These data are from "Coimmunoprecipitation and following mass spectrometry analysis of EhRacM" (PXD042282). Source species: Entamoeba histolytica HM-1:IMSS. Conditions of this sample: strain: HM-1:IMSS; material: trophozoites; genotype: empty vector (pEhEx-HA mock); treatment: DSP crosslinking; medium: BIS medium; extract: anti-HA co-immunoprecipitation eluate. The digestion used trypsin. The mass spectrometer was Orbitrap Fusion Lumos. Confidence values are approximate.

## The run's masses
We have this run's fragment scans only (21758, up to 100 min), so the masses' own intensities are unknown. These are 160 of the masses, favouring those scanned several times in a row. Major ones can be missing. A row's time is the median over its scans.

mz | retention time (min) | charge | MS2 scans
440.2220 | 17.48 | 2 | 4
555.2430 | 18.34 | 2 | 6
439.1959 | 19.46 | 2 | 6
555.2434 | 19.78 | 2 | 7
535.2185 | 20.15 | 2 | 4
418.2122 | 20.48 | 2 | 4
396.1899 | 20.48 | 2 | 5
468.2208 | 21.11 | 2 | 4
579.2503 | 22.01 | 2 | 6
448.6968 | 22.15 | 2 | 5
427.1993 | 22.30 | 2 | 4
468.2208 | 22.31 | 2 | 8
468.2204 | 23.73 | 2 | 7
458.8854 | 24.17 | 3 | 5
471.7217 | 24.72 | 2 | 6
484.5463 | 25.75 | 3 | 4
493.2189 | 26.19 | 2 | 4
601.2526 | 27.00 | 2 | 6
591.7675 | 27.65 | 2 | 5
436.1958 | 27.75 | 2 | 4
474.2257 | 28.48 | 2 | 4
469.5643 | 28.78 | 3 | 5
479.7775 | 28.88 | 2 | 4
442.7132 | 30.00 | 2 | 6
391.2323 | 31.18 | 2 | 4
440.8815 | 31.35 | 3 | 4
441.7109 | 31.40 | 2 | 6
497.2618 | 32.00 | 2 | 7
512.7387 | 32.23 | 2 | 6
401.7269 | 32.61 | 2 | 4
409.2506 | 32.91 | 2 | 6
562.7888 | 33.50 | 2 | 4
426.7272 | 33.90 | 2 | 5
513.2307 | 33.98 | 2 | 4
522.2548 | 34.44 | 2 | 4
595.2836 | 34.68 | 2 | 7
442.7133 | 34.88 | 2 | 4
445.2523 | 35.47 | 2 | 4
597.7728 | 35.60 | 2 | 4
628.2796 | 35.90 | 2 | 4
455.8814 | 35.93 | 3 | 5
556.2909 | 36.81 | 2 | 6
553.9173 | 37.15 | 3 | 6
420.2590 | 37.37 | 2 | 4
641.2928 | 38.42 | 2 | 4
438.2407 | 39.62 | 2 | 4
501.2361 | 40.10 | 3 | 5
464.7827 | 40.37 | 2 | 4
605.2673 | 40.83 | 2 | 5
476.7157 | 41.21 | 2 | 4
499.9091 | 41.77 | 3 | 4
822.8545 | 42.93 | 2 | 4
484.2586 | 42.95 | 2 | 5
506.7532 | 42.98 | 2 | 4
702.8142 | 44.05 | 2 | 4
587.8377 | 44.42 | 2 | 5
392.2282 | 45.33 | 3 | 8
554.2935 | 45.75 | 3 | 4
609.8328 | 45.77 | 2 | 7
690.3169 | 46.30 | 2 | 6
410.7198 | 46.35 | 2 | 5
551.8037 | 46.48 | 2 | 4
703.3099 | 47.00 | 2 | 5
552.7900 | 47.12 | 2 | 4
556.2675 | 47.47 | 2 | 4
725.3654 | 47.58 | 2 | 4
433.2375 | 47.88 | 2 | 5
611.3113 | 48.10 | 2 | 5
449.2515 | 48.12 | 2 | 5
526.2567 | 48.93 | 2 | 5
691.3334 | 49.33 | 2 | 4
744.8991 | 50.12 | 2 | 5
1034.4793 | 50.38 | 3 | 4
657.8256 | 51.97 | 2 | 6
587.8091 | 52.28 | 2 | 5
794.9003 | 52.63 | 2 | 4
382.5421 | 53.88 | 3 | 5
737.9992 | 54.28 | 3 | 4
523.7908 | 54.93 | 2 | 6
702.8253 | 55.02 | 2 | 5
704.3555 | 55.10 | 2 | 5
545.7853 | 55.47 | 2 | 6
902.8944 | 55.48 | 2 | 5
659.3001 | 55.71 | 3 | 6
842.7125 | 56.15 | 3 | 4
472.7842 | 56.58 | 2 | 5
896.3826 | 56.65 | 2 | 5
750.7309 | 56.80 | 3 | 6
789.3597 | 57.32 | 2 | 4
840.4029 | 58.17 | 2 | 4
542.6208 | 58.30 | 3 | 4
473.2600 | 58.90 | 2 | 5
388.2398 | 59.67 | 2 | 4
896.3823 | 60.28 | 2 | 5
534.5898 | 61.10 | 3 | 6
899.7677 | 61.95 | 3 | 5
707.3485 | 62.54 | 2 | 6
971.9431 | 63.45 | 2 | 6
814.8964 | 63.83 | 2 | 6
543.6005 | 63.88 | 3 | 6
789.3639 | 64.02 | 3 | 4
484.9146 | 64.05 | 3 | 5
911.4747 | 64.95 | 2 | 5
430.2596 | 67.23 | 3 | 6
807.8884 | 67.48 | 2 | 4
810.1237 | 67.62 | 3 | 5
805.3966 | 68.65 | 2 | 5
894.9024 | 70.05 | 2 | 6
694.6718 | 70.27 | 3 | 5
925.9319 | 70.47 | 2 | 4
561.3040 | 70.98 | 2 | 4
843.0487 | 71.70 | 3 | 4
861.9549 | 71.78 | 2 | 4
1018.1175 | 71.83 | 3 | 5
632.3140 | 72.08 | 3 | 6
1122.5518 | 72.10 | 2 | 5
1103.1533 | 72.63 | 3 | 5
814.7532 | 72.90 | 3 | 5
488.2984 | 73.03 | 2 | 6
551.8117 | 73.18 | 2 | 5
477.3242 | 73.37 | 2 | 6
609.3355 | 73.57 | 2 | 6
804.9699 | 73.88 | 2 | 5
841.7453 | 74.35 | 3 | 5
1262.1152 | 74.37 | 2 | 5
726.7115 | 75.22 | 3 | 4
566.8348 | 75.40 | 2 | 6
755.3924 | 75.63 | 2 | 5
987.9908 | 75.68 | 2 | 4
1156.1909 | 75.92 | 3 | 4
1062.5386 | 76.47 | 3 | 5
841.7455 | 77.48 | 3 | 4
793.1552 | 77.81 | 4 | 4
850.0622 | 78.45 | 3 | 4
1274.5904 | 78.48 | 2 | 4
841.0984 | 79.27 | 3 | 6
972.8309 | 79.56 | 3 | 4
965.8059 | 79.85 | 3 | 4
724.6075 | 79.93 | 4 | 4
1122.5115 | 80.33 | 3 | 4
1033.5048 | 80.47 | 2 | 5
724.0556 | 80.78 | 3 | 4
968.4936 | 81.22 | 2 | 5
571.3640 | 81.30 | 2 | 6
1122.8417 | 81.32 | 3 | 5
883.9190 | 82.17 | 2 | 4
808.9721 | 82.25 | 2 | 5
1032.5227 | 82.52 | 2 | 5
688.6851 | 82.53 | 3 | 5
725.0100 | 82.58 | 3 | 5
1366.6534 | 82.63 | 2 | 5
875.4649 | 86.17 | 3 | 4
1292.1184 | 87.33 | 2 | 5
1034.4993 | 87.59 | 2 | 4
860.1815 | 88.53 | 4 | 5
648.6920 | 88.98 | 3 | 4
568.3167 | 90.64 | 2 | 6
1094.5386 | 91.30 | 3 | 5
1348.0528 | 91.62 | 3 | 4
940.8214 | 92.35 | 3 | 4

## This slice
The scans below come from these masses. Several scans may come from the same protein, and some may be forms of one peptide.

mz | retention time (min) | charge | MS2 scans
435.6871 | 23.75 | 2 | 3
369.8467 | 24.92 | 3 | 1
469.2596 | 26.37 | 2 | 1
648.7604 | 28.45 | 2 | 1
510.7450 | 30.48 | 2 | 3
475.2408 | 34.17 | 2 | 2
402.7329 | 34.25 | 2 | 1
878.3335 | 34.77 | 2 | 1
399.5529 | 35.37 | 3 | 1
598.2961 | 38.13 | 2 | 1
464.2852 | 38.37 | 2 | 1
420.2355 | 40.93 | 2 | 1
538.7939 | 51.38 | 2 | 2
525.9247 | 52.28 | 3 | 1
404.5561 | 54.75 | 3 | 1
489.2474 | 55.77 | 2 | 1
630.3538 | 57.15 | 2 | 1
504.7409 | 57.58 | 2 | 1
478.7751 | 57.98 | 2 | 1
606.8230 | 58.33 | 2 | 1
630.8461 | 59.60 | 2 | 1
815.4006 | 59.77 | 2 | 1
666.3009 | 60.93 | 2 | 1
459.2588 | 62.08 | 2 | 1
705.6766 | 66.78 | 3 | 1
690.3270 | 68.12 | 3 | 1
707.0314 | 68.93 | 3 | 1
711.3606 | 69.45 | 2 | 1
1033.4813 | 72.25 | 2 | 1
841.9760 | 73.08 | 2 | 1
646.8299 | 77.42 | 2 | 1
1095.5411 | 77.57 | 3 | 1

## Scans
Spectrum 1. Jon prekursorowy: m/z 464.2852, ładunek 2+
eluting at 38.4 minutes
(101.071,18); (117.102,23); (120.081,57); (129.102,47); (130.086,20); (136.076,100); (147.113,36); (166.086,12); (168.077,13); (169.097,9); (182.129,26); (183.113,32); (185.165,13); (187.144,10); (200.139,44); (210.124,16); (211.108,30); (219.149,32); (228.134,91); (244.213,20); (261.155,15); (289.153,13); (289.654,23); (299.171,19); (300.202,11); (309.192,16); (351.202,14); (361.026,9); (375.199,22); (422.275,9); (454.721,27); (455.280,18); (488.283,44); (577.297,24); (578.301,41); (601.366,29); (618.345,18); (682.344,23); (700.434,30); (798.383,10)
Candidate sequences:
  QVVILNNK, 0.99
From: Coatomer alpha subunit, putative (EHI_088090, A0A8U0WPY0)
Peak identities:
- 101.071: a1
- 129.102: y1-H2O
- 130.086: y1-NH3
- 147.113: y1
- 200.139: a2
- 210.124: b2-H2O
- 211.108: b2-NH3
- 228.134: b2
- 261.155: y2
- 309.192: b3-H2O
- 375.199: y3
- 422.275: b4-H2O
- 455.280: p-H2O²⁺
- 488.283: y4
- 601.366: y5
- 700.434: y6

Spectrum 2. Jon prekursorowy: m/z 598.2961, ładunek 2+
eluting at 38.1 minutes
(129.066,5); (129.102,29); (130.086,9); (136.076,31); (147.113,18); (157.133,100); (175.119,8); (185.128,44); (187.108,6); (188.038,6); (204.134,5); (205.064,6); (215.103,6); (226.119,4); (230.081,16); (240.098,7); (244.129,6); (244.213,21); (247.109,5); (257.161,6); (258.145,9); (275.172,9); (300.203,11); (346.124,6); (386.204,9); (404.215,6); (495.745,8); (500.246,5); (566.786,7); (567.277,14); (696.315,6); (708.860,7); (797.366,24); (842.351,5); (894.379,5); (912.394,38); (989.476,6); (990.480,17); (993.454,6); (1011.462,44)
Candidate sequences:
  AIVDTEYEQK, 0.99
From: Receptor protein kinase, putative (EHI_037140, C4M7N9)
Peak identities:
- 129.102: y1-H2O
- 130.086: y1-NH3
- 136.076: Y immonium
- 147.113: y1
- 157.133: a2
- 185.128: b2
- 187.108: internal-VD-CO
- 215.103: internal-VD
- 257.161: y2-H2O
- 258.145: y2-NH3
- 275.172: y2
- 346.124: internal-DTE
- 386.204: y3-H2O
- 404.215: y3
- 567.277: y4
- 696.315: y5
- 797.366: y6
- 894.379: y7-H2O
- 912.394: y7
- 993.454: y8-H2O
- 1011.462: y8

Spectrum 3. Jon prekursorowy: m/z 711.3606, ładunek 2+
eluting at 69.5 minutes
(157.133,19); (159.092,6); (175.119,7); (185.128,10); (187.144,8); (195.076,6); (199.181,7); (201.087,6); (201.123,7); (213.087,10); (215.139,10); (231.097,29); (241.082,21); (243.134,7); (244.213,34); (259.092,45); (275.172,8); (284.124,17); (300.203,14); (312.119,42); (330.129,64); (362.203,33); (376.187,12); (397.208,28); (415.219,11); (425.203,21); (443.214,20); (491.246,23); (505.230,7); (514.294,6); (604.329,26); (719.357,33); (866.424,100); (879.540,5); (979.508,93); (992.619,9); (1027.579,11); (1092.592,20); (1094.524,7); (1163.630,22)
Candidate sequences:
  EEAIIFDIESQK, 0.99
From: Coatomer alpha subunit, putative (EHI_088090, A0A8U0WPY0)
Peak identities:
- 157.133: internal-AI-CO
- 185.128: internal-AI
- 201.087: internal-EA
- 215.139: internal-IE-CO
- 231.097: a2
- 241.082: b2-H2O
- 243.134: internal-IE
- 259.092: b2
- 275.172: y2
- 312.119: b3-H2O
- 330.129: b3
- 362.203: y3
- 376.187: internal-IFD
- 415.219: a4
- 425.203: b4-H2O
- 443.214: b4
- 491.246: y4
- 505.230: internal-FDIE
- 604.329: y5
- 719.357: y6
- 866.424: y7
- 979.508: y8
- 1092.592: y9
- 1163.630: y10

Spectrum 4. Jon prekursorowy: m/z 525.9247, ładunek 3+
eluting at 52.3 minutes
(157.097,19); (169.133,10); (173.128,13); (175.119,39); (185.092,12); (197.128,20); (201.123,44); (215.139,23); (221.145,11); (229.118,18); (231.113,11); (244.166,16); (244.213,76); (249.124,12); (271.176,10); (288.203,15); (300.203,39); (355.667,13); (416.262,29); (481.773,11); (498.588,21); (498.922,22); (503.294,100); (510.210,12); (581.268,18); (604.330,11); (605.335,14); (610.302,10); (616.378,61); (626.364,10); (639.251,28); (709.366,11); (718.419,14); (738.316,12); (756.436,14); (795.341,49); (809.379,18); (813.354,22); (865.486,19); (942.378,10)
Candidate sequences:
  EFNHEVGM(ox)LSQLR, 0.99
From: Receptor protein kinase, putative (EHI_037140, C4M7N9)
Peak identities:
- 157.097: internal-VG
- 173.128: internal-LS-CO
- 175.119: y1
- 201.123: internal-LS
- 229.118: internal-EV
- 249.124: a2
- 271.176: y2-NH3
- 288.203: y2
- 416.262: y3
- 503.294: y4
- 510.210: b4-H2O
- 616.378: y5
- 639.251: b5-H2O
- 738.316: b6-H2O
- 756.436: y7-CH4SO
- 795.341: b7-H2O
- 813.354: b7
- 942.378: b8-H2O

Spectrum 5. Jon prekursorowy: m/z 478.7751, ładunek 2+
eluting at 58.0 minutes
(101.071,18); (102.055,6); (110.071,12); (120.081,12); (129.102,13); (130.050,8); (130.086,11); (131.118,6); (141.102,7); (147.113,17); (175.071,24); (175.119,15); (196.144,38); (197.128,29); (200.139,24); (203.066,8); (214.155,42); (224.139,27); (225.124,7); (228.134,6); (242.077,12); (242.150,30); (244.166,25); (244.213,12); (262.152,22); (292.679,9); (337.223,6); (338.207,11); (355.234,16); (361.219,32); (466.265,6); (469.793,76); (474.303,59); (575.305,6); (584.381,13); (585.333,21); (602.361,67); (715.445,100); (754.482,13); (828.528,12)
Candidate sequences:
  DSGLINLPK, 0.90
From: Coatomer alpha subunit, putative (EHI_088090, A0A8U0WPY0)
Peak identities:
- 129.102: y1-H2O
- 130.086: y1-NH3
- 147.113: y1
- 175.071: a2
- 203.066: b2
- 242.077: b3-H2O
- 244.166: y2
- 584.381: y5
- 754.482: y7
Likely co-fragmented peptide: QLLQLVSR (2+, m/z 478.80): y1 175.119, b2 242.150, y2 262.152, b3 355.234, y3 361.219, y4 474.303, y5 602.361, y6 715.445, y7 828.528

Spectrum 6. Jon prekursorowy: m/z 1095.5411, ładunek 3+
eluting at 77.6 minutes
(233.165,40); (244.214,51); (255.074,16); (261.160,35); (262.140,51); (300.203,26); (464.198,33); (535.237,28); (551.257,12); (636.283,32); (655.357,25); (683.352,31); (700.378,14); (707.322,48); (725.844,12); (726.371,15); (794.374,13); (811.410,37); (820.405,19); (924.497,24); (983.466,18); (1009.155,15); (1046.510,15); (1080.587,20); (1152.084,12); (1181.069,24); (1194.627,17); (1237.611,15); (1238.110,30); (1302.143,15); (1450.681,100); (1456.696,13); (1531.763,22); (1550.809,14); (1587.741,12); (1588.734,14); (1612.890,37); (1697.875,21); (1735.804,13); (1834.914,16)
Candidate sequences:
  FLIDGHQLGVNWAVFHPNQQYIATASDDK, 0.99
From: Coatomer alpha subunit, putative (EHI_088090, A0A8U0WPY0)
Peak identities:
- 233.165: a2
- 261.160: b2
- 262.140: y2
- 464.198: y4
- 535.237: y5
- 636.283: y6
- 655.357: a6
- 683.352: b6
- 707.322: y7
- 725.844: y13²⁺
- 726.371: b13²⁺
- 794.374: y14²⁺
- 811.410: b7
- 820.405: y8
- 924.497: b8
- 983.466: y9
- 1080.587: b10
- 1181.069: y21²⁺
- 1194.627: b11
- 1237.611: y22²⁺
- 1238.110: y22²⁺ 13C
- 1450.681: y13
- 1550.809: b14
- 1587.741: y14
- 1588.734: y14 13C
- 1697.875: b15

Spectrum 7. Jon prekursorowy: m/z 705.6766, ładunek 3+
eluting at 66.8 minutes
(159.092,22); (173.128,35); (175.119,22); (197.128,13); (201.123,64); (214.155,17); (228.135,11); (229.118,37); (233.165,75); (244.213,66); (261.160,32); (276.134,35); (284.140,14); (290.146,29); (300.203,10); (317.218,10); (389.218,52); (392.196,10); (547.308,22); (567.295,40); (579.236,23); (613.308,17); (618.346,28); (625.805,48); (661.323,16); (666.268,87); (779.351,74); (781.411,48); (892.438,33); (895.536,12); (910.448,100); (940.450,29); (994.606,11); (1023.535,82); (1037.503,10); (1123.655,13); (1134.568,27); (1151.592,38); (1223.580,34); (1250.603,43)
Candidate sequences:
  TVQFHPTEPWIISSSDDR, 0.99
From: Coatomer alpha subunit, putative (EHI_088090, A0A8U0WPY0)
Peak identities:
- 159.092: W immonium
- 173.128: a2
- 175.119: y1
- 201.123: b2
- 290.146: y2
- 579.236: y5
- 613.308: b5
- 666.268: y6
- 779.351: y7
- 892.438: y8
- 940.450: b8
- 1037.503: b9
- 1223.580: b10

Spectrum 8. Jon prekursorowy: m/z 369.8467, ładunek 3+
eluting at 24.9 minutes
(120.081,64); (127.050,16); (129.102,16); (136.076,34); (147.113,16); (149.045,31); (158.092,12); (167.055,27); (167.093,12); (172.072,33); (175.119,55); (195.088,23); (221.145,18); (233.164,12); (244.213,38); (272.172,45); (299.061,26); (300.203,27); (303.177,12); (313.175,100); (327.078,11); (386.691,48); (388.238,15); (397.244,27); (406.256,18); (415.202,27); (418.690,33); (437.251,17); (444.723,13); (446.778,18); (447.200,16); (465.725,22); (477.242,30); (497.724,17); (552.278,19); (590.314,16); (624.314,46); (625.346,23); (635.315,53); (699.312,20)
Candidate sequences:
  LTGHM(ox)DYVR, 0.99
From: Coatomer alpha subunit, putative (EHI_088090, A0A8U0WPY0)
Peak identities:
- 136.076: Y immonium
- 158.092: y1-NH3
- 175.119: y1
- 386.691: y6-CH4SO²⁺
- 415.202: y7-CH4SO²⁺
- 418.690: y6²⁺
- 437.251: y3
- 447.200: y7²⁺
- 465.725: y8-CH4SO²⁺
- 497.724: y8²⁺
- 552.278: y4
- 635.315: y5-CH4SO
- 699.312: y5

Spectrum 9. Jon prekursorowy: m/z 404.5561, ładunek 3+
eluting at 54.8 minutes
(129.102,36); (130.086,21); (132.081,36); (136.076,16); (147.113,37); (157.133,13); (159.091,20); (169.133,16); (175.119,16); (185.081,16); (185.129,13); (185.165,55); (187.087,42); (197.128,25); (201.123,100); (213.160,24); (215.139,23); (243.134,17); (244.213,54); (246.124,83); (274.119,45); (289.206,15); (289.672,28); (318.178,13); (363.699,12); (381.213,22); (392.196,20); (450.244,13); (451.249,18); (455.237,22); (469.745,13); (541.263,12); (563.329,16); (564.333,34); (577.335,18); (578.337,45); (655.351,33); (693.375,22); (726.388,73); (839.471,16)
Candidate sequences:
  SWVLASLHNGK, 0.99
From: Coatomer alpha subunit, putative (EHI_088090, A0A8U0WPY0)
Peak identities:
- 129.102: y1-H2O
- 130.086: y1-NH3
- 147.113: y1
- 159.091: W immonium
- 246.124: a2
- 274.119: b2
- 318.178: y3
- 363.699: y7²⁺
- 455.237: y4
- 655.351: y6
- 726.388: y7
- 839.471: y8

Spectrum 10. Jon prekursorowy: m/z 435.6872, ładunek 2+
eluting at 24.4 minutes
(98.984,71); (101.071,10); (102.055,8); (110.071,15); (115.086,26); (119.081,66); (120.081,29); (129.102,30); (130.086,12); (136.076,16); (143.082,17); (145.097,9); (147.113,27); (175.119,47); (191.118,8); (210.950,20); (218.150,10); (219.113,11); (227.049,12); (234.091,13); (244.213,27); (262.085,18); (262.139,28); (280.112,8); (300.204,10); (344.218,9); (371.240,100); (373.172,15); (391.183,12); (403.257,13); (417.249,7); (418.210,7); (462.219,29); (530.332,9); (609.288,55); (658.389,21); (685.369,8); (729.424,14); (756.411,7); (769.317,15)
Candidate sequences:
  TC(cam)FAEDK, 0.99
From: Receptor protein kinase, putative (EHI_037140, C4M7N9)
Peak identities:
- 102.055: E immonium
- 120.081: F immonium
- 129.102: y1-H2O
- 130.086: y1-NH3
- 147.113: y1
- 234.091: a2
- 262.085: b2
- 262.139: y2
- 373.172: y3-H2O
- 391.183: y3
- 462.219: y4
- 609.288: y5
- 769.317: y6

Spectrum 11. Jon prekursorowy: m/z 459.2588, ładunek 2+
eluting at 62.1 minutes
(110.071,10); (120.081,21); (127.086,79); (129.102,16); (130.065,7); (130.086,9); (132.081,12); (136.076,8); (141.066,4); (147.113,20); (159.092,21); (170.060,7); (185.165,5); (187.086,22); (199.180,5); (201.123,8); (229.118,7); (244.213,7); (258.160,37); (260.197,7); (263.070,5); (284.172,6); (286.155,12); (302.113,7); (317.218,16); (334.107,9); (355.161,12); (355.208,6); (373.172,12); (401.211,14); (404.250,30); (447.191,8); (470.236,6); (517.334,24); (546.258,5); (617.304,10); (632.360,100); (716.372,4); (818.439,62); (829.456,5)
Candidate sequences:
  VWDISGLK, 0.99
From: Coatomer alpha subunit, putative (EHI_088090, A0A8U0WPY0)
Peak identities:
- 129.102: y1-H2O
- 130.086: y1-NH3
- 147.113: y1
- 159.092: W immonium
- 201.123: internal-IS
- 229.118: internal-DI
- 258.160: a2
- 260.197: y2
- 286.155: b2
- 302.113: internal-WD
- 317.218: y3
- 373.172: internal-DISG
- 401.211: y7-NH3²⁺
- 404.250: y4
- 517.334: y5
- 632.360: y6
- 818.439: y7

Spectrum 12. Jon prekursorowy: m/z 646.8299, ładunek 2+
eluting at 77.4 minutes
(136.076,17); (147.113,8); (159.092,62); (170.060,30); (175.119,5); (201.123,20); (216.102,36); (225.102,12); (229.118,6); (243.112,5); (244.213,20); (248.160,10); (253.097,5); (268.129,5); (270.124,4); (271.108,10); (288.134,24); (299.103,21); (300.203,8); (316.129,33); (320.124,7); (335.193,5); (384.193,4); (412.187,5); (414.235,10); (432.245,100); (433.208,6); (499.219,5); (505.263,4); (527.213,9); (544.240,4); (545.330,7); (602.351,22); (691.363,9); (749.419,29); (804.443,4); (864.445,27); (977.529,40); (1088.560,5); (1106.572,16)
Candidate sequences:
  WELDFGLPSTK, 0.99
From: Receptor protein kinase, putative (EHI_037140, C4M7N9)
Peak identities:
- 147.113: y1
- 159.092: W immonium
- 201.123: internal-LD-CO
- 229.118: internal-LD
- 248.160: y2
- 288.134: a2
- 316.129: b2
- 320.124: internal-DFG
- 335.193: y3
- 414.235: y4-H2O
- 432.245: y4
- 433.208: internal-LDFG
- 544.240: b4
- 545.330: y5
- 602.351: y6
- 749.419: y7
- 864.445: y8
- 977.529: y9
- 1088.560: y10-H2O
- 1106.572: y10

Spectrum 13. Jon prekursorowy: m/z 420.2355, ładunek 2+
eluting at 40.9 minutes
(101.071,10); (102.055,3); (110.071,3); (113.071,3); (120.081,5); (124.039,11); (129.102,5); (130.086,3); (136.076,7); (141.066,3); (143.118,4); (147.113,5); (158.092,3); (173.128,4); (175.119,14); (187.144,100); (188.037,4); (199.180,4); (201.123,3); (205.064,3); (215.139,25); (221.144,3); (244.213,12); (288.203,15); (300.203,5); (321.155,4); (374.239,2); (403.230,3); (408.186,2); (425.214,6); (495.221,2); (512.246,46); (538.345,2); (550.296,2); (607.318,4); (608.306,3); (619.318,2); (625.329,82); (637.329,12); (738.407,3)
Candidate sequences:
  TLISSYR, 0.99
From: Coatomer alpha subunit, putative (EHI_088090, A0A8U0WPY0)
Peak identities:
- 136.076: Y immonium
- 158.092: y1-NH3
- 173.128: internal-IS-CO
- 175.119: y1
- 187.144: a2
- 201.123: internal-IS
- 215.139: b2
- 321.155: y2-NH3
- 408.186: y3-NH3
- 425.214: y3
- 495.221: y4-NH3
- 512.246: y4
- 607.318: y5-H2O
- 608.306: y5-NH3
- 625.329: y5
- 738.407: y6

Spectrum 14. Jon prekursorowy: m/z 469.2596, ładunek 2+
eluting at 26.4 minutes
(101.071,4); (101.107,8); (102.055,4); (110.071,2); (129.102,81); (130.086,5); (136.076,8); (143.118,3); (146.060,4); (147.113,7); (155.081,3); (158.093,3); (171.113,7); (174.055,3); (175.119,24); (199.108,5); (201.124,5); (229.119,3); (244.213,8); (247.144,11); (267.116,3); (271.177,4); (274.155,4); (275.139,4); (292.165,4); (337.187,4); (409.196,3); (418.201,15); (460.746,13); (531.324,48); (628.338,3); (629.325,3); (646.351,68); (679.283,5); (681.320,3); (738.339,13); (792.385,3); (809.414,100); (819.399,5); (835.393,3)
Candidate sequences:
  KYDGSVIR, 0.99
From: Coatomer alpha subunit, putative (EHI_088090, A0A8U0WPY0)
Peak identities:
- 101.107: a1
- 136.076: Y immonium
- 158.093: y1-NH3
- 175.119: y1
- 271.177: y2-NH3
- 274.155: b2-H2O
- 275.139: b2-NH3
- 292.165: b2
- 460.746: p-NH3²⁺
- 531.324: y5
- 628.338: y6-H2O
- 629.325: y6-NH3
- 646.351: y6
- 792.385: y7-NH3
- 809.414: y7

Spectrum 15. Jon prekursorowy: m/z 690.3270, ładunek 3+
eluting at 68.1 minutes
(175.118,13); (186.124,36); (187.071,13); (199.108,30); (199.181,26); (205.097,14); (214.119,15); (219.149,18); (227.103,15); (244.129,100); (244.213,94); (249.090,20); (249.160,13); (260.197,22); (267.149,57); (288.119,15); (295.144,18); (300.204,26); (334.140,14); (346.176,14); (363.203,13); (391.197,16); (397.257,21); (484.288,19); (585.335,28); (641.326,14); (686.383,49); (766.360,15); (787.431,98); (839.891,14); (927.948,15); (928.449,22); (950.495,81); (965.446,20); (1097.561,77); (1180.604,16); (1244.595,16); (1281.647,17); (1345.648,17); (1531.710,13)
Candidate sequences:
  SGVFFGETM(ox)FYTTTSHLK, 0.99
From: Coatomer alpha subunit, putative (EHI_088090, A0A8U0WPY0)
Peak identities:
- 187.071: internal-GE
- 205.097: internal-FG
- 244.129: b3
- 249.090: internal-TM(ox)
- 260.197: y2
- 267.149: internal-FF-CO
- 288.119: internal-GET
- 295.144: internal-FF
- 334.140: internal-FGE
- 363.203: a4
- 391.197: b4
- 397.257: y3
- 484.288: y4
- 585.335: y5
- 686.383: y6
- 766.360: y13²⁺
- 787.431: y7
- 839.891: y14²⁺
- 950.495: y8
- 1097.561: y9
- 1180.604: y10-CH4SO
- 1244.595: y10
- 1281.647: y11-CH4SO
- 1345.648: y11
- 1531.710: y13

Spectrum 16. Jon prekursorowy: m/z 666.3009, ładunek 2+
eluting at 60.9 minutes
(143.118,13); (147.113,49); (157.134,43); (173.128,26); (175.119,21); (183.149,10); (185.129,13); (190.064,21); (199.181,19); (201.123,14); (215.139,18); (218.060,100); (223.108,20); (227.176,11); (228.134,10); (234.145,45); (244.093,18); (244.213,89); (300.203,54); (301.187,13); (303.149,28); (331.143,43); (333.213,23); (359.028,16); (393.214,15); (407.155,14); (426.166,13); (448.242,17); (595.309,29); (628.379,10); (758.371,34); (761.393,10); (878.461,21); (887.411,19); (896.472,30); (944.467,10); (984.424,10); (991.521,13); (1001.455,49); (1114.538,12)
Candidate sequences:
  C(cam)GINEYFDVSK, 0.99
From: Receptor protein kinase, putative (EHI_037140, C4M7N9)
Peak identities:
- 147.113: y1
- 190.064: a2
- 218.060: b2
- 228.134: internal-IN
- 234.145: y2
- 244.093: internal-NE
- 303.149: a3
- 331.143: b3
- 333.213: y3
- 407.155: internal-NEY
- 426.166: internal-YFD
- 448.242: y4
- 595.309: y5
- 758.371: y6
- 887.411: y7
- 984.424: y8-NH3
- 1001.455: y8
- 1114.538: y9

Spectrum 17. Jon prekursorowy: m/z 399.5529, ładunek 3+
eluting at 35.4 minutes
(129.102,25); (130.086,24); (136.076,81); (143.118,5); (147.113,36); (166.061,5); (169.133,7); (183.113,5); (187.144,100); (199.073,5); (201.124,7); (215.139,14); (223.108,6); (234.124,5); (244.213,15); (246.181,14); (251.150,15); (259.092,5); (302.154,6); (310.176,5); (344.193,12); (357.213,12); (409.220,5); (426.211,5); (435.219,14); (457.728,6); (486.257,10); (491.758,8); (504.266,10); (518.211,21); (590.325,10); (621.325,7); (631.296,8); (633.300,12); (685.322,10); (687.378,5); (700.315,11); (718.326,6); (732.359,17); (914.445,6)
Candidate sequences:
  TLLHVYEGHK, 0.99
From: Coatomer alpha subunit, putative (EHI_088090, A0A8U0WPY0)
Peak identities:
- 129.102: y1-H2O
- 130.086: y1-NH3
- 136.076: Y immonium
- 147.113: y1
- 187.144: a2
- 215.139: b2
- 251.150: internal-LH
- 426.211: y7-H2O²⁺
- 435.219: y7²⁺
- 491.758: y8²⁺
- 633.300: y5

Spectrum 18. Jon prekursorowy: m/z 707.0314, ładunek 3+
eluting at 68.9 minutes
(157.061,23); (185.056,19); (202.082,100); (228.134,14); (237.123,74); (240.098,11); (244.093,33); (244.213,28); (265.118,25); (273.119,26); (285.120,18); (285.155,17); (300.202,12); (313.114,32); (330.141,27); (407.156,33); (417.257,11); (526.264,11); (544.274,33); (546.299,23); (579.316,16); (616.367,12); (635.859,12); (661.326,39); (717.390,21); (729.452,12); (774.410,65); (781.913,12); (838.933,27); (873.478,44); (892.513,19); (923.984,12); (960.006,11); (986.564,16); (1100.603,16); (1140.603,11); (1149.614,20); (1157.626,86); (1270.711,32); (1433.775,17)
Candidate sequences:
  SNAGINEYIGNLVIDENRK, 0.99
From: Coatomer alpha subunit, putative (EHI_088090, A0A8U0WPY0)
Peak identities:
- 185.056: b2-NH3
- 202.082: b2
- 228.134: internal-IN
- 244.093: internal-NE
- 273.119: b3
- 285.155: internal-GIN
- 313.114: b4-NH3
- 330.141: b4
- 407.156: internal-NEY
- 417.257: y3
- 546.299: y4
- 579.316: y10²⁺
- 635.859: y11²⁺
- 661.326: y5
- 717.390: y12²⁺
- 774.410: y6
- 781.913: y13²⁺
- 838.933: y14²⁺
- 873.478: y7
- 923.984: y16²⁺
- 986.564: y8
- 1100.603: y9
- 1140.603: y10-NH3
- 1157.626: y10
- 1270.711: y11
- 1433.775: y12

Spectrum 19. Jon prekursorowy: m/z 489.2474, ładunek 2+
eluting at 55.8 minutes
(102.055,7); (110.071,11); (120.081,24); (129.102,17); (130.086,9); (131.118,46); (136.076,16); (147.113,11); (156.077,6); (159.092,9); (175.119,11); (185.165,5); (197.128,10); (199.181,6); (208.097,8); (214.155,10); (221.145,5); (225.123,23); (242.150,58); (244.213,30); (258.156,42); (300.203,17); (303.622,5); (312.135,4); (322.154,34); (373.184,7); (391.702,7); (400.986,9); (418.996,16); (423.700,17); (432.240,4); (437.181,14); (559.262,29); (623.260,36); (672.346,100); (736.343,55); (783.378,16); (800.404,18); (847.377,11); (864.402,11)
Candidate sequences:
  IQLWDM(ox)R, 0.99
From: Coatomer alpha subunit, putative (EHI_088090, A0A8U0WPY0)
Peak identities:
- 159.092: W immonium
- 175.119: y1
- 214.155: a2
- 225.123: b2-NH3
- 242.150: b2
- 258.156: y2-CH4SO
- 303.622: y4-NH3²⁺
- 312.135: y4²⁺
- 322.154: y2
- 373.184: y3-CH4SO
- 423.700: y6-H2O²⁺
- 437.181: y3
- 559.262: y4-CH4SO
- 623.260: y4
- 672.346: y5-CH4SO
- 736.343: y5
- 800.404: y6-CH4SO
- 847.377: y6-NH3
- 864.402: y6

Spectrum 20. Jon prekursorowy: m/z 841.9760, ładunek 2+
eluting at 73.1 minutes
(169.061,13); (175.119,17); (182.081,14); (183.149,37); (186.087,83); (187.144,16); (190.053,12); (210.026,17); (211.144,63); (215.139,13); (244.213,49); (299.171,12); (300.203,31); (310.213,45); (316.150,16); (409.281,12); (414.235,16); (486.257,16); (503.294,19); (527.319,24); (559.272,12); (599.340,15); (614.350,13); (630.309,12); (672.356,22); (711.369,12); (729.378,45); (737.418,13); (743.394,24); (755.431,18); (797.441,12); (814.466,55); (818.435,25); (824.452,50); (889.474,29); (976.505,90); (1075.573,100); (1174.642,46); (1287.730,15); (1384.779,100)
Candidate sequences:
  ANIPLVVSASLDQTVR, 0.99
From: Coatomer alpha subunit, putative (EHI_088090, A0A8U0WPY0)
Peak identities:
- 169.061: b2-NH3
- 175.119: y1
- 183.149: internal-IP-CO
- 186.087: b2
- 211.144: internal-IP
- 299.171: b3
- 310.213: internal-PLV
- 316.150: internal-SLD
- 409.281: internal-PLVV
- 503.294: y4
- 818.435: y7
- 889.474: y8
- 976.505: y9
- 1075.573: y10
- 1174.642: y11
- 1287.730: y12
- 1384.779: y13

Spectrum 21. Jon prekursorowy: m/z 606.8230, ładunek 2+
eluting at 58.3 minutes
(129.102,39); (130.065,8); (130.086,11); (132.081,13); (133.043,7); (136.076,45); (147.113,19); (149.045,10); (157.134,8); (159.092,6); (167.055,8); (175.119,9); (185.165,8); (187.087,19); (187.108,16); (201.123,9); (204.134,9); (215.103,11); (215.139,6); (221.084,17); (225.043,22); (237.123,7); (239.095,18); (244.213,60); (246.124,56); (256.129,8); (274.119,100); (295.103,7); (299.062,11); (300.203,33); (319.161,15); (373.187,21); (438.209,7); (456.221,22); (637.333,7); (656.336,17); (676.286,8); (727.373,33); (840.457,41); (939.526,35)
Compared with scan 9, the neutral mass is about 0.98 Da heavier. The peaks in common include scan 9's b2 and y1. Moved by the same mass: scan 9's y3 to 319.161, y4 to 456.221, y6 to 656.336, y7 to 727.373, y8 to 840.457.
Candidate sequences:
  SWVLASLHN(deam)GK, 0.99
From: Coatomer alpha subunit, putative (EHI_088090, A0A8U0WPY0)
Peak identities:
- 129.102: y1-H2O
- 130.086: y1-NH3
- 147.113: y1
- 159.092: W immonium
- 187.108: y2-NH3
- 201.123: internal-SL
- 204.134: y2
- 246.124: a2
- 274.119: b2
- 319.161: y3
- 373.187: b3
- 438.209: y4-H2O
- 456.221: y4
- 656.336: y6
- 727.373: y7
- 840.457: y8
- 939.526: y9

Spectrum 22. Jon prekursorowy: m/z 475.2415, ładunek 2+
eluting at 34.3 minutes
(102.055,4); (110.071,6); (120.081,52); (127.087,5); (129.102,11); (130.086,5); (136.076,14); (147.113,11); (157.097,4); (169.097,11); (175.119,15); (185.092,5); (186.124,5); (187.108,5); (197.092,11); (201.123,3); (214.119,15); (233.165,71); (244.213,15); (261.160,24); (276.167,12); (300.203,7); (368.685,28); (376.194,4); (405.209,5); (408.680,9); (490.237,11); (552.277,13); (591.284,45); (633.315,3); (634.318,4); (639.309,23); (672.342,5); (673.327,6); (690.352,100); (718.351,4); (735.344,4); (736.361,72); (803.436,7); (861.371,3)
Candidate sequences:
  VNPSFETR, 0.99
From: Coatomer alpha subunit, putative (EHI_088090, A0A8U0WPY0)
Peak identities:
- 102.055: E immonium
- 120.081: F immonium
- 175.119: y1
- 186.124: a2
- 197.092: b2-NH3
- 214.119: b2
- 276.167: y2
- 368.685: y6²⁺
- 405.209: y3
- 552.277: y4
- 639.309: y5
- 718.351: y6-H2O
- 736.361: y6
Likely co-fragmented peptide: FIVTNSNR (2+, m/z 475.76): b2 261.160, y3 376.194, y4 490.237, y5 591.284, y6 690.352, y7 803.436

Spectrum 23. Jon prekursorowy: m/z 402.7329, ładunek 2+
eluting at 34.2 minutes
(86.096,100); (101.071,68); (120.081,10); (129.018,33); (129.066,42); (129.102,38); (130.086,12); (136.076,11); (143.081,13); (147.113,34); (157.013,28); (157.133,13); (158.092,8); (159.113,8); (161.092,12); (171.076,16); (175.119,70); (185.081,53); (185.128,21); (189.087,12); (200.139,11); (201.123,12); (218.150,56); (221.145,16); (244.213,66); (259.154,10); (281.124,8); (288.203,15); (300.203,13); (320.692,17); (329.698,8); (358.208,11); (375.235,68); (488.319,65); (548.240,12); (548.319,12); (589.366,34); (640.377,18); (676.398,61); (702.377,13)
Candidate sequences:
  GASTISIR, 0.99
From: Coatomer alpha subunit, putative (EHI_088090, A0A8U0WPY0)
Peak identities:
- 86.096: L/I immonium
- 101.071: a2
- 129.066: b2
- 158.092: y1-NH3
- 161.092: internal-ST-CO
- 171.076: internal-ST-H2O
- 175.119: y1
- 189.087: internal-ST
- 201.123: internal-IS
- 288.203: y2
- 329.698: y6-H2O²⁺
- 358.208: y3-NH3
- 375.235: y3
- 488.319: y4
- 589.366: y5
- 676.398: y6

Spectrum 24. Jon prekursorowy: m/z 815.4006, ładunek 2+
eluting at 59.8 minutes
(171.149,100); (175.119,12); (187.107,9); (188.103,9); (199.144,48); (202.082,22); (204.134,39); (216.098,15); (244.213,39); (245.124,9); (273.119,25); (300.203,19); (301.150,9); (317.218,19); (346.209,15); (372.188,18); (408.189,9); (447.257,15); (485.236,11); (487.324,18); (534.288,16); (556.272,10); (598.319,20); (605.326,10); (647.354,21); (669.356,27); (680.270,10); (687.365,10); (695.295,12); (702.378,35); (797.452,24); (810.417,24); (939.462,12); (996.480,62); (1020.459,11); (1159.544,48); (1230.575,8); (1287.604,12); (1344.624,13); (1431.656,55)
Candidate sequences:
  VVSGGAYGEYC(cam)GLIGK, 0.99
From: Coatomer alpha subunit, putative (EHI_088090, A0A8U0WPY0)
Peak identities:
- 171.149: a2
- 187.107: y2-NH3
- 199.144: b2
- 202.082: internal-SGG
- 204.134: y2
- 273.119: internal-SGGA
- 301.150: internal-VSGG
- 317.218: y3
- 487.324: y5
- 647.354: y6
- 810.417: y7
- 939.462: y8
- 996.480: y9
- 1159.544: y10
- 1230.575: y11
- 1287.604: y12
- 1344.624: y13
- 1431.656: y14

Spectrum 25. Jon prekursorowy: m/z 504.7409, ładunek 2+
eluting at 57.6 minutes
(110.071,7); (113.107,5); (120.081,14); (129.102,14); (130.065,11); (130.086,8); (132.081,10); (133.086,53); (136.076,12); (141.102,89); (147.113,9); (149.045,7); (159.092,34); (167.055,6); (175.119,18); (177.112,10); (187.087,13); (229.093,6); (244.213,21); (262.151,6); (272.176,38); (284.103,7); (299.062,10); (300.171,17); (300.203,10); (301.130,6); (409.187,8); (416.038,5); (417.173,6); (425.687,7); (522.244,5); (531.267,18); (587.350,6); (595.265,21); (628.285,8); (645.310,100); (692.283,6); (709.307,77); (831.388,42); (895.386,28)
Candidate sequences:
  IWNWM(ox)SR, 0.99
From: Coatomer alpha subunit, putative (EHI_088090, A0A8U0WPY0)
Peak identities:
- 159.092: W immonium
- 175.119: y1
- 262.151: y2
- 272.176: a2
- 300.171: b2
- 409.187: y3
- 531.267: y4-CH4SO
- 595.265: y4
- 645.310: y5-CH4SO
- 692.283: y5-NH3
- 709.307: y5
- 831.388: y6-CH4SO
- 895.386: y6

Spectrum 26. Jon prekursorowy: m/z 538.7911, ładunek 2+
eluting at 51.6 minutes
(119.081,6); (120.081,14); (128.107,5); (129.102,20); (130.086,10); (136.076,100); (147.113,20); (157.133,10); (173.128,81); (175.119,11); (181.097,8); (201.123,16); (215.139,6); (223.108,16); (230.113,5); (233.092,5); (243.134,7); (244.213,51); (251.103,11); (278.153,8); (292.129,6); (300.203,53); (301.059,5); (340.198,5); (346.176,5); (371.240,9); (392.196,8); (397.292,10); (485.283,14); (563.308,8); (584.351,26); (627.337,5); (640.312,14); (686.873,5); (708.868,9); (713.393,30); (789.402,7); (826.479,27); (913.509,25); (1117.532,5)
Candidate sequences:
  YSLEVNPVR, 0.99
From: Receptor protein kinase, putative (EHI_037140, C4M7N9)
Peak identities:
- 136.076: Y immonium
- 173.128: internal-SL-CO
- 175.119: y1
- 201.123: internal-SL
- 215.139: internal-LE-CO
- 223.108: a2
- 233.092: b2-H2O
- 243.134: internal-LE
- 251.103: b2
- 346.176: b3-H2O
- 371.240: y3
- 485.283: y4
- 584.351: y5
- 713.393: y6
- 826.479: y7
- 913.509: y8

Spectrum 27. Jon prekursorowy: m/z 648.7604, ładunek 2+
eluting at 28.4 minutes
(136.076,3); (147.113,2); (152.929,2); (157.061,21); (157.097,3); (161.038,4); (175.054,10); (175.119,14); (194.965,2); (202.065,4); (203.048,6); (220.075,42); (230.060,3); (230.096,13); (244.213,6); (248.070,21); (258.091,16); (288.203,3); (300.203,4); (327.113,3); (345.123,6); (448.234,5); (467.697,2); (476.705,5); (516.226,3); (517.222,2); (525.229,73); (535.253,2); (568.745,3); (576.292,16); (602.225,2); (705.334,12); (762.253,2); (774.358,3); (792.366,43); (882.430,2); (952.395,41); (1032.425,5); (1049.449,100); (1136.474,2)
Candidate sequences:
  C(cam)SPC(cam)SEQC(cam)LR, 0.99
From: Receptor protein kinase, putative (EHI_037140, C4M7N9)
Peak identities:
- 175.119: y1
- 220.075: a2
- 230.060: b2-H2O
- 230.096: internal-PC(cam)-CO
- 248.070: b2
- 258.091: internal-PC(cam)
- 288.203: y2
- 327.113: b3-H2O
- 345.123: b3
- 448.234: y3
- 467.697: y7-H2O²⁺
- 476.705: y7²⁺
- 516.226: y8-H2O²⁺
- 525.229: y8²⁺
- 568.745: y9²⁺
- 576.292: y4
- 602.225: internal-PC(cam)SEQ
- 705.334: y5
- 762.253: internal-PC(cam)SEQC(cam)
- 774.358: y6-H2O
- 792.366: y6
- 952.395: y7
- 1032.425: y8-NH3
- 1049.449: y8
- 1136.474: y9

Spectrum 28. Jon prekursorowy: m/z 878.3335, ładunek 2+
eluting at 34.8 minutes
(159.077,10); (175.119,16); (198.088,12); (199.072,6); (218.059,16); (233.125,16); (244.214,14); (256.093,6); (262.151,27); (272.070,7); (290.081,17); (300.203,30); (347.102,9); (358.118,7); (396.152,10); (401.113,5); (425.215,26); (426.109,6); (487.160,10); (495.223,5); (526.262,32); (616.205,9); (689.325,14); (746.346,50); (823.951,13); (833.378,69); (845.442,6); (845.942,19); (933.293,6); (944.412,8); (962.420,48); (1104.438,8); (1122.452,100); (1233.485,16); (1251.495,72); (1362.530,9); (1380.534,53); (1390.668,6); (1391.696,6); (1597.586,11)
Candidate sequences:
  GTGC(cam)EEC(cam)ESGYTYSR, 0.99
From: Receptor protein kinase, putative (EHI_037140, C4M7N9)
Peak identities:
- 159.077: b2
- 175.119: y1
- 198.088: b3-H2O
- 218.059: internal-GC(cam)
- 262.151: y2
- 272.070: internal-C(cam)E-H2O
- 290.081: internal-C(cam)E
- 347.102: internal-GC(cam)E
- 358.118: b4-H2O
- 425.215: y3
- 487.160: b5-H2O
- 526.262: y4
- 616.205: b6-H2O
- 689.325: y5
- 746.346: y6
- 833.378: y7
- 944.412: y8-H2O
- 962.420: y8
- 1104.438: y9-H2O
- 1122.452: y9
- 1233.485: y10-H2O
- 1251.495: y10
- 1362.530: y11-H2O
- 1380.534: y11
- 1597.586: y13

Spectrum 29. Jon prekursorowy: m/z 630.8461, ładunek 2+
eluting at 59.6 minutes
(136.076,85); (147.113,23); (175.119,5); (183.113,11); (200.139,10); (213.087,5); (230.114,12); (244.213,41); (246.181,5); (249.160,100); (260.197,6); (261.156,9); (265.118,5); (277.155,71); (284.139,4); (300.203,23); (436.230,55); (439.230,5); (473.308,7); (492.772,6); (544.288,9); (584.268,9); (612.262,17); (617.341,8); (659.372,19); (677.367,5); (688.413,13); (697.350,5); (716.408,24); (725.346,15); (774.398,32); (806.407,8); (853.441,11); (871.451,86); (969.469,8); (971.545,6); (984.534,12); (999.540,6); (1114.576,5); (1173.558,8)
Candidate sequences:
  YILPN(deam)GEGGVIK, 0.99
From: Coatomer alpha subunit, putative (EHI_088090, A0A8U0WPY0)
Peak identities:
- 136.076: Y immonium
- 147.113: y1
- 213.087: internal-PN(deam)
- 249.160: a2
- 260.197: y2
- 277.155: b2
- 436.230: y9²⁺
- 473.308: y5
- 492.772: y10²⁺
- 659.372: y7
- 774.398: y8
- 853.441: y9-H2O
- 871.451: y9
- 984.534: y10
- 1114.576: b11

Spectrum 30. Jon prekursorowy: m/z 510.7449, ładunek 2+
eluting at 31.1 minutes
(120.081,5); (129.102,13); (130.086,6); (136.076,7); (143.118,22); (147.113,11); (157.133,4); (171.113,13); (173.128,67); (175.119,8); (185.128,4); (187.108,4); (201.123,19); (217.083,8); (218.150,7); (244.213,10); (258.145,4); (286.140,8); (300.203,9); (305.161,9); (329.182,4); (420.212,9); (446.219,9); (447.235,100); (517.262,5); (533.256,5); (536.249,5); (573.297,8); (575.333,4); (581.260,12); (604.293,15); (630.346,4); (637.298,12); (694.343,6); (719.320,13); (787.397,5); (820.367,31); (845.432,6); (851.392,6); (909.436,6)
Candidate sequences:
  SLTDAADEAK, 0.99
From: Receptor protein kinase, putative (EHI_037140, C4M7N9)
Peak identities:
- 129.102: y1-H2O
- 130.086: y1-NH3
- 147.113: y1
- 173.128: a2
- 201.123: b2
- 218.150: y2
- 329.182: y3-H2O
- 533.256: y5
- 604.293: y6
- 719.320: y7
- 820.367: y8

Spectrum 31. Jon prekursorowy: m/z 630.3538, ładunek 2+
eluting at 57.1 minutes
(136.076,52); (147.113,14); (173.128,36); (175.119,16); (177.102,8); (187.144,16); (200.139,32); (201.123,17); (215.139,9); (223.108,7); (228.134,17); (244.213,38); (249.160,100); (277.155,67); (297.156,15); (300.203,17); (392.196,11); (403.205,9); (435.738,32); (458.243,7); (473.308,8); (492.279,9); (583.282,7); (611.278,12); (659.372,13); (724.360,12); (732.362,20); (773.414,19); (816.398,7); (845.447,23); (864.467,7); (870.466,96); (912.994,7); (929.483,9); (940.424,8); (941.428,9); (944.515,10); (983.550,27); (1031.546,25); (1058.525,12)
Compared with scan 29, the neutral mass is about 0.98 Da lighter. Shared peaks include that scan's b2, y1, y5 and y7. Shifted by that mass, divided by the ion's charge: that scan's y8 to 773.414, y9 to 870.466, y9²⁺ to 435.738, y10 to 983.550, y10²⁺ to 492.279.
Candidate sequences:
  YILPNGEGGVIK, 0.99
From: Coatomer alpha subunit, putative (EHI_088090, A0A8U0WPY0)
Peak identities:
- 136.076: Y immonium
- 147.113: y1
- 249.160: a2
- 277.155: b2
- 435.738: y9²⁺
- 473.308: y5
- 492.279: y10²⁺
- 659.372: y7
- 773.414: y8
- 870.466: y9
- 983.550: y10

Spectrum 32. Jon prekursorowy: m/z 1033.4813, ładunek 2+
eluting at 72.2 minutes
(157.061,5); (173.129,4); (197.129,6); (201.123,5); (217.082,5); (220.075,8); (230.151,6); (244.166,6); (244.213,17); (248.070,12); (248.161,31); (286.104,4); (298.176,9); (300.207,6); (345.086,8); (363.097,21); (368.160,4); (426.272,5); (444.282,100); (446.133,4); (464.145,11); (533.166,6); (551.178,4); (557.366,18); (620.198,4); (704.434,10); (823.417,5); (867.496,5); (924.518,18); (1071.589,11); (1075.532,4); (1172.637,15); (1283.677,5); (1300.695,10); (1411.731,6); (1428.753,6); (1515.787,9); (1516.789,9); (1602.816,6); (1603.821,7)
Candidate sequences:
  C(cam)SDTSSQQTFGYFLPVTK, 0.99
From: Receptor protein kinase, putative (EHI_037140, C4M7N9)
Peak identities:
- 173.129: internal-VT-CO
- 197.129: internal-PV
- 201.123: internal-VT
- 217.082: internal-DT
- 220.075: a2
- 230.151: y2-H2O
- 248.070: b2
- 248.161: y2
- 298.176: internal-PVT
- 345.086: b3-H2O
- 363.097: b3
- 368.160: internal-FGY
- 426.272: y4-H2O
- 444.282: y4
- 446.133: b4-H2O
- 464.145: b4
- 533.166: b5-H2O
- 551.178: b5
- 557.366: y5
- 620.198: b6-H2O
- 704.434: y6
- 867.496: y7
- 924.518: y8
- 1071.589: y9
- 1172.637: y10
- 1283.677: y11-NH3
- 1300.695: y11
- 1411.731: y12-NH3
- 1428.753: y12
- 1515.787: y13
- 1516.789: y13 13C
- 1602.816: y14
- 1603.821: y14 13C

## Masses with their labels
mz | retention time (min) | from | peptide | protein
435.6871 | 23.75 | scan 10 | TC(cam)FAEDK | Receptor protein kinase, putative (C4M7N9)
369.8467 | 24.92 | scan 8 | LTGHM(ox)DYVR | Coatomer alpha subunit, putative (A0A8U0WPY0)
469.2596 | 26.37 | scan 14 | KYDGSVIR | Coatomer alpha subunit, putative (A0A8U0WPY0)
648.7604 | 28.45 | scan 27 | C(cam)SPC(cam)SEQC(cam)LR | Receptor protein kinase, putative (C4M7N9)
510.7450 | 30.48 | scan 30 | SLTDAADEAK | Receptor protein kinase, putative (C4M7N9)
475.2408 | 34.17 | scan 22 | VNPSFETR | Coatomer alpha subunit, putative (A0A8U0WPY0)
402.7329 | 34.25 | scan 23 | GASTISIR | Coatomer alpha subunit, putative (A0A8U0WPY0)
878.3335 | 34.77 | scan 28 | GTGC(cam)EEC(cam)ESGYTYSR | Receptor protein kinase, putative (C4M7N9)
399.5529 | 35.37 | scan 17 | TLLHVYEGHK | Coatomer alpha subunit, putative (A0A8U0WPY0)
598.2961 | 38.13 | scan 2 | AIVDTEYEQK | Receptor protein kinase, putative (C4M7N9)
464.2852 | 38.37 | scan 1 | QVVILNNK | Coatomer alpha subunit, putative (A0A8U0WPY0)
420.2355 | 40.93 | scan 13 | TLISSYR | Coatomer alpha subunit, putative (A0A8U0WPY0)
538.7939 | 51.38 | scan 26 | YSLEVNPVR | Receptor protein kinase, putative (C4M7N9)
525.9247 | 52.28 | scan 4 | EFNHEVGM(ox)LSQLR | Receptor protein kinase, putative (C4M7N9)
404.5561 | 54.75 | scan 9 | SWVLASLHNGK | Coatomer alpha subunit, putative (A0A8U0WPY0)
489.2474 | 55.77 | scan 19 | IQLWDM(ox)R | Coatomer alpha subunit, putative (A0A8U0WPY0)
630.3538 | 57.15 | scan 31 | YILPNGEGGVIK | Coatomer alpha subunit, putative (A0A8U0WPY0)
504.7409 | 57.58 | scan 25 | IWNWM(ox)SR | Coatomer alpha subunit, putative (A0A8U0WPY0)
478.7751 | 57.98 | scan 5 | DSGLINLPK | Coatomer alpha subunit, putative (A0A8U0WPY0)
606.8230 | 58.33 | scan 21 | SWVLASLHN(deam)GK | Coatomer alpha subunit, putative (A0A8U0WPY0)
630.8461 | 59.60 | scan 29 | YILPN(deam)GEGGVIK | Coatomer alpha subunit, putative (A0A8U0WPY0)
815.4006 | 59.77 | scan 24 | VVSGGAYGEYC(cam)GLIGK | Coatomer alpha subunit, putative (A0A8U0WPY0)
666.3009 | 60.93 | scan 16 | C(cam)GINEYFDVSK | Receptor protein kinase, putative (C4M7N9)
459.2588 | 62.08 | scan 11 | VWDISGLK | Coatomer alpha subunit, putative (A0A8U0WPY0)
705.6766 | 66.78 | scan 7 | TVQFHPTEPWIISSSDDR | Coatomer alpha subunit, putative (A0A8U0WPY0)
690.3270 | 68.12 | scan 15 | SGVFFGETM(ox)FYTTTSHLK | Coatomer alpha subunit, putative (A0A8U0WPY0)
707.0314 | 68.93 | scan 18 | SNAGINEYIGNLVIDENRK | Coatomer alpha subunit, putative (A0A8U0WPY0)
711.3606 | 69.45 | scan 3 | EEAIIFDIESQK | Coatomer alpha subunit, putative (A0A8U0WPY0)
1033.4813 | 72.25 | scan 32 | C(cam)SDTSSQQTFGYFLPVTK | Receptor protein kinase, putative (C4M7N9)
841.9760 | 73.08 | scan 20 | ANIPLVVSASLDQTVR | Coatomer alpha subunit, putative (A0A8U0WPY0)
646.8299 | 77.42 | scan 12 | WELDFGLPSTK | Receptor protein kinase, putative (C4M7N9)
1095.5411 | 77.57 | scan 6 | FLIDGHQLGVNWAVFHPNQQYIATASDDK | Coatomer alpha subunit, putative (A0A8U0WPY0)

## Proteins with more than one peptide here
- Scans 1, 3, 5, 6, 7, 8, 9, 11, 13, 14, 15, 17, 18, 19, 20, 21, 22, 23, 24, 25, 29 and 31: 20 peptides of Coatomer alpha subunit, putative (EHI_088090, A0A8U0WPY0). These scans cover residues 5-12, 26-43, 46-55, 93-119, 123-129, 151-174, 183-211, 266-272, 335-343, 345-363, 409-424, 450-461, 474-489, 491-498 and 513-542 of its 795 residues.
- Scans 2, 4, 10, 12, 16, 26, 27, 28, 30 and 32: 10 peptides of Receptor protein kinase, putative (EHI_037140, C4M7N9). These scans cover residues 39-45, 138-148, 216-225, 351-368, 495-504, 601-615, 693-713, 736-744 and 847-859 of its 1150 residues.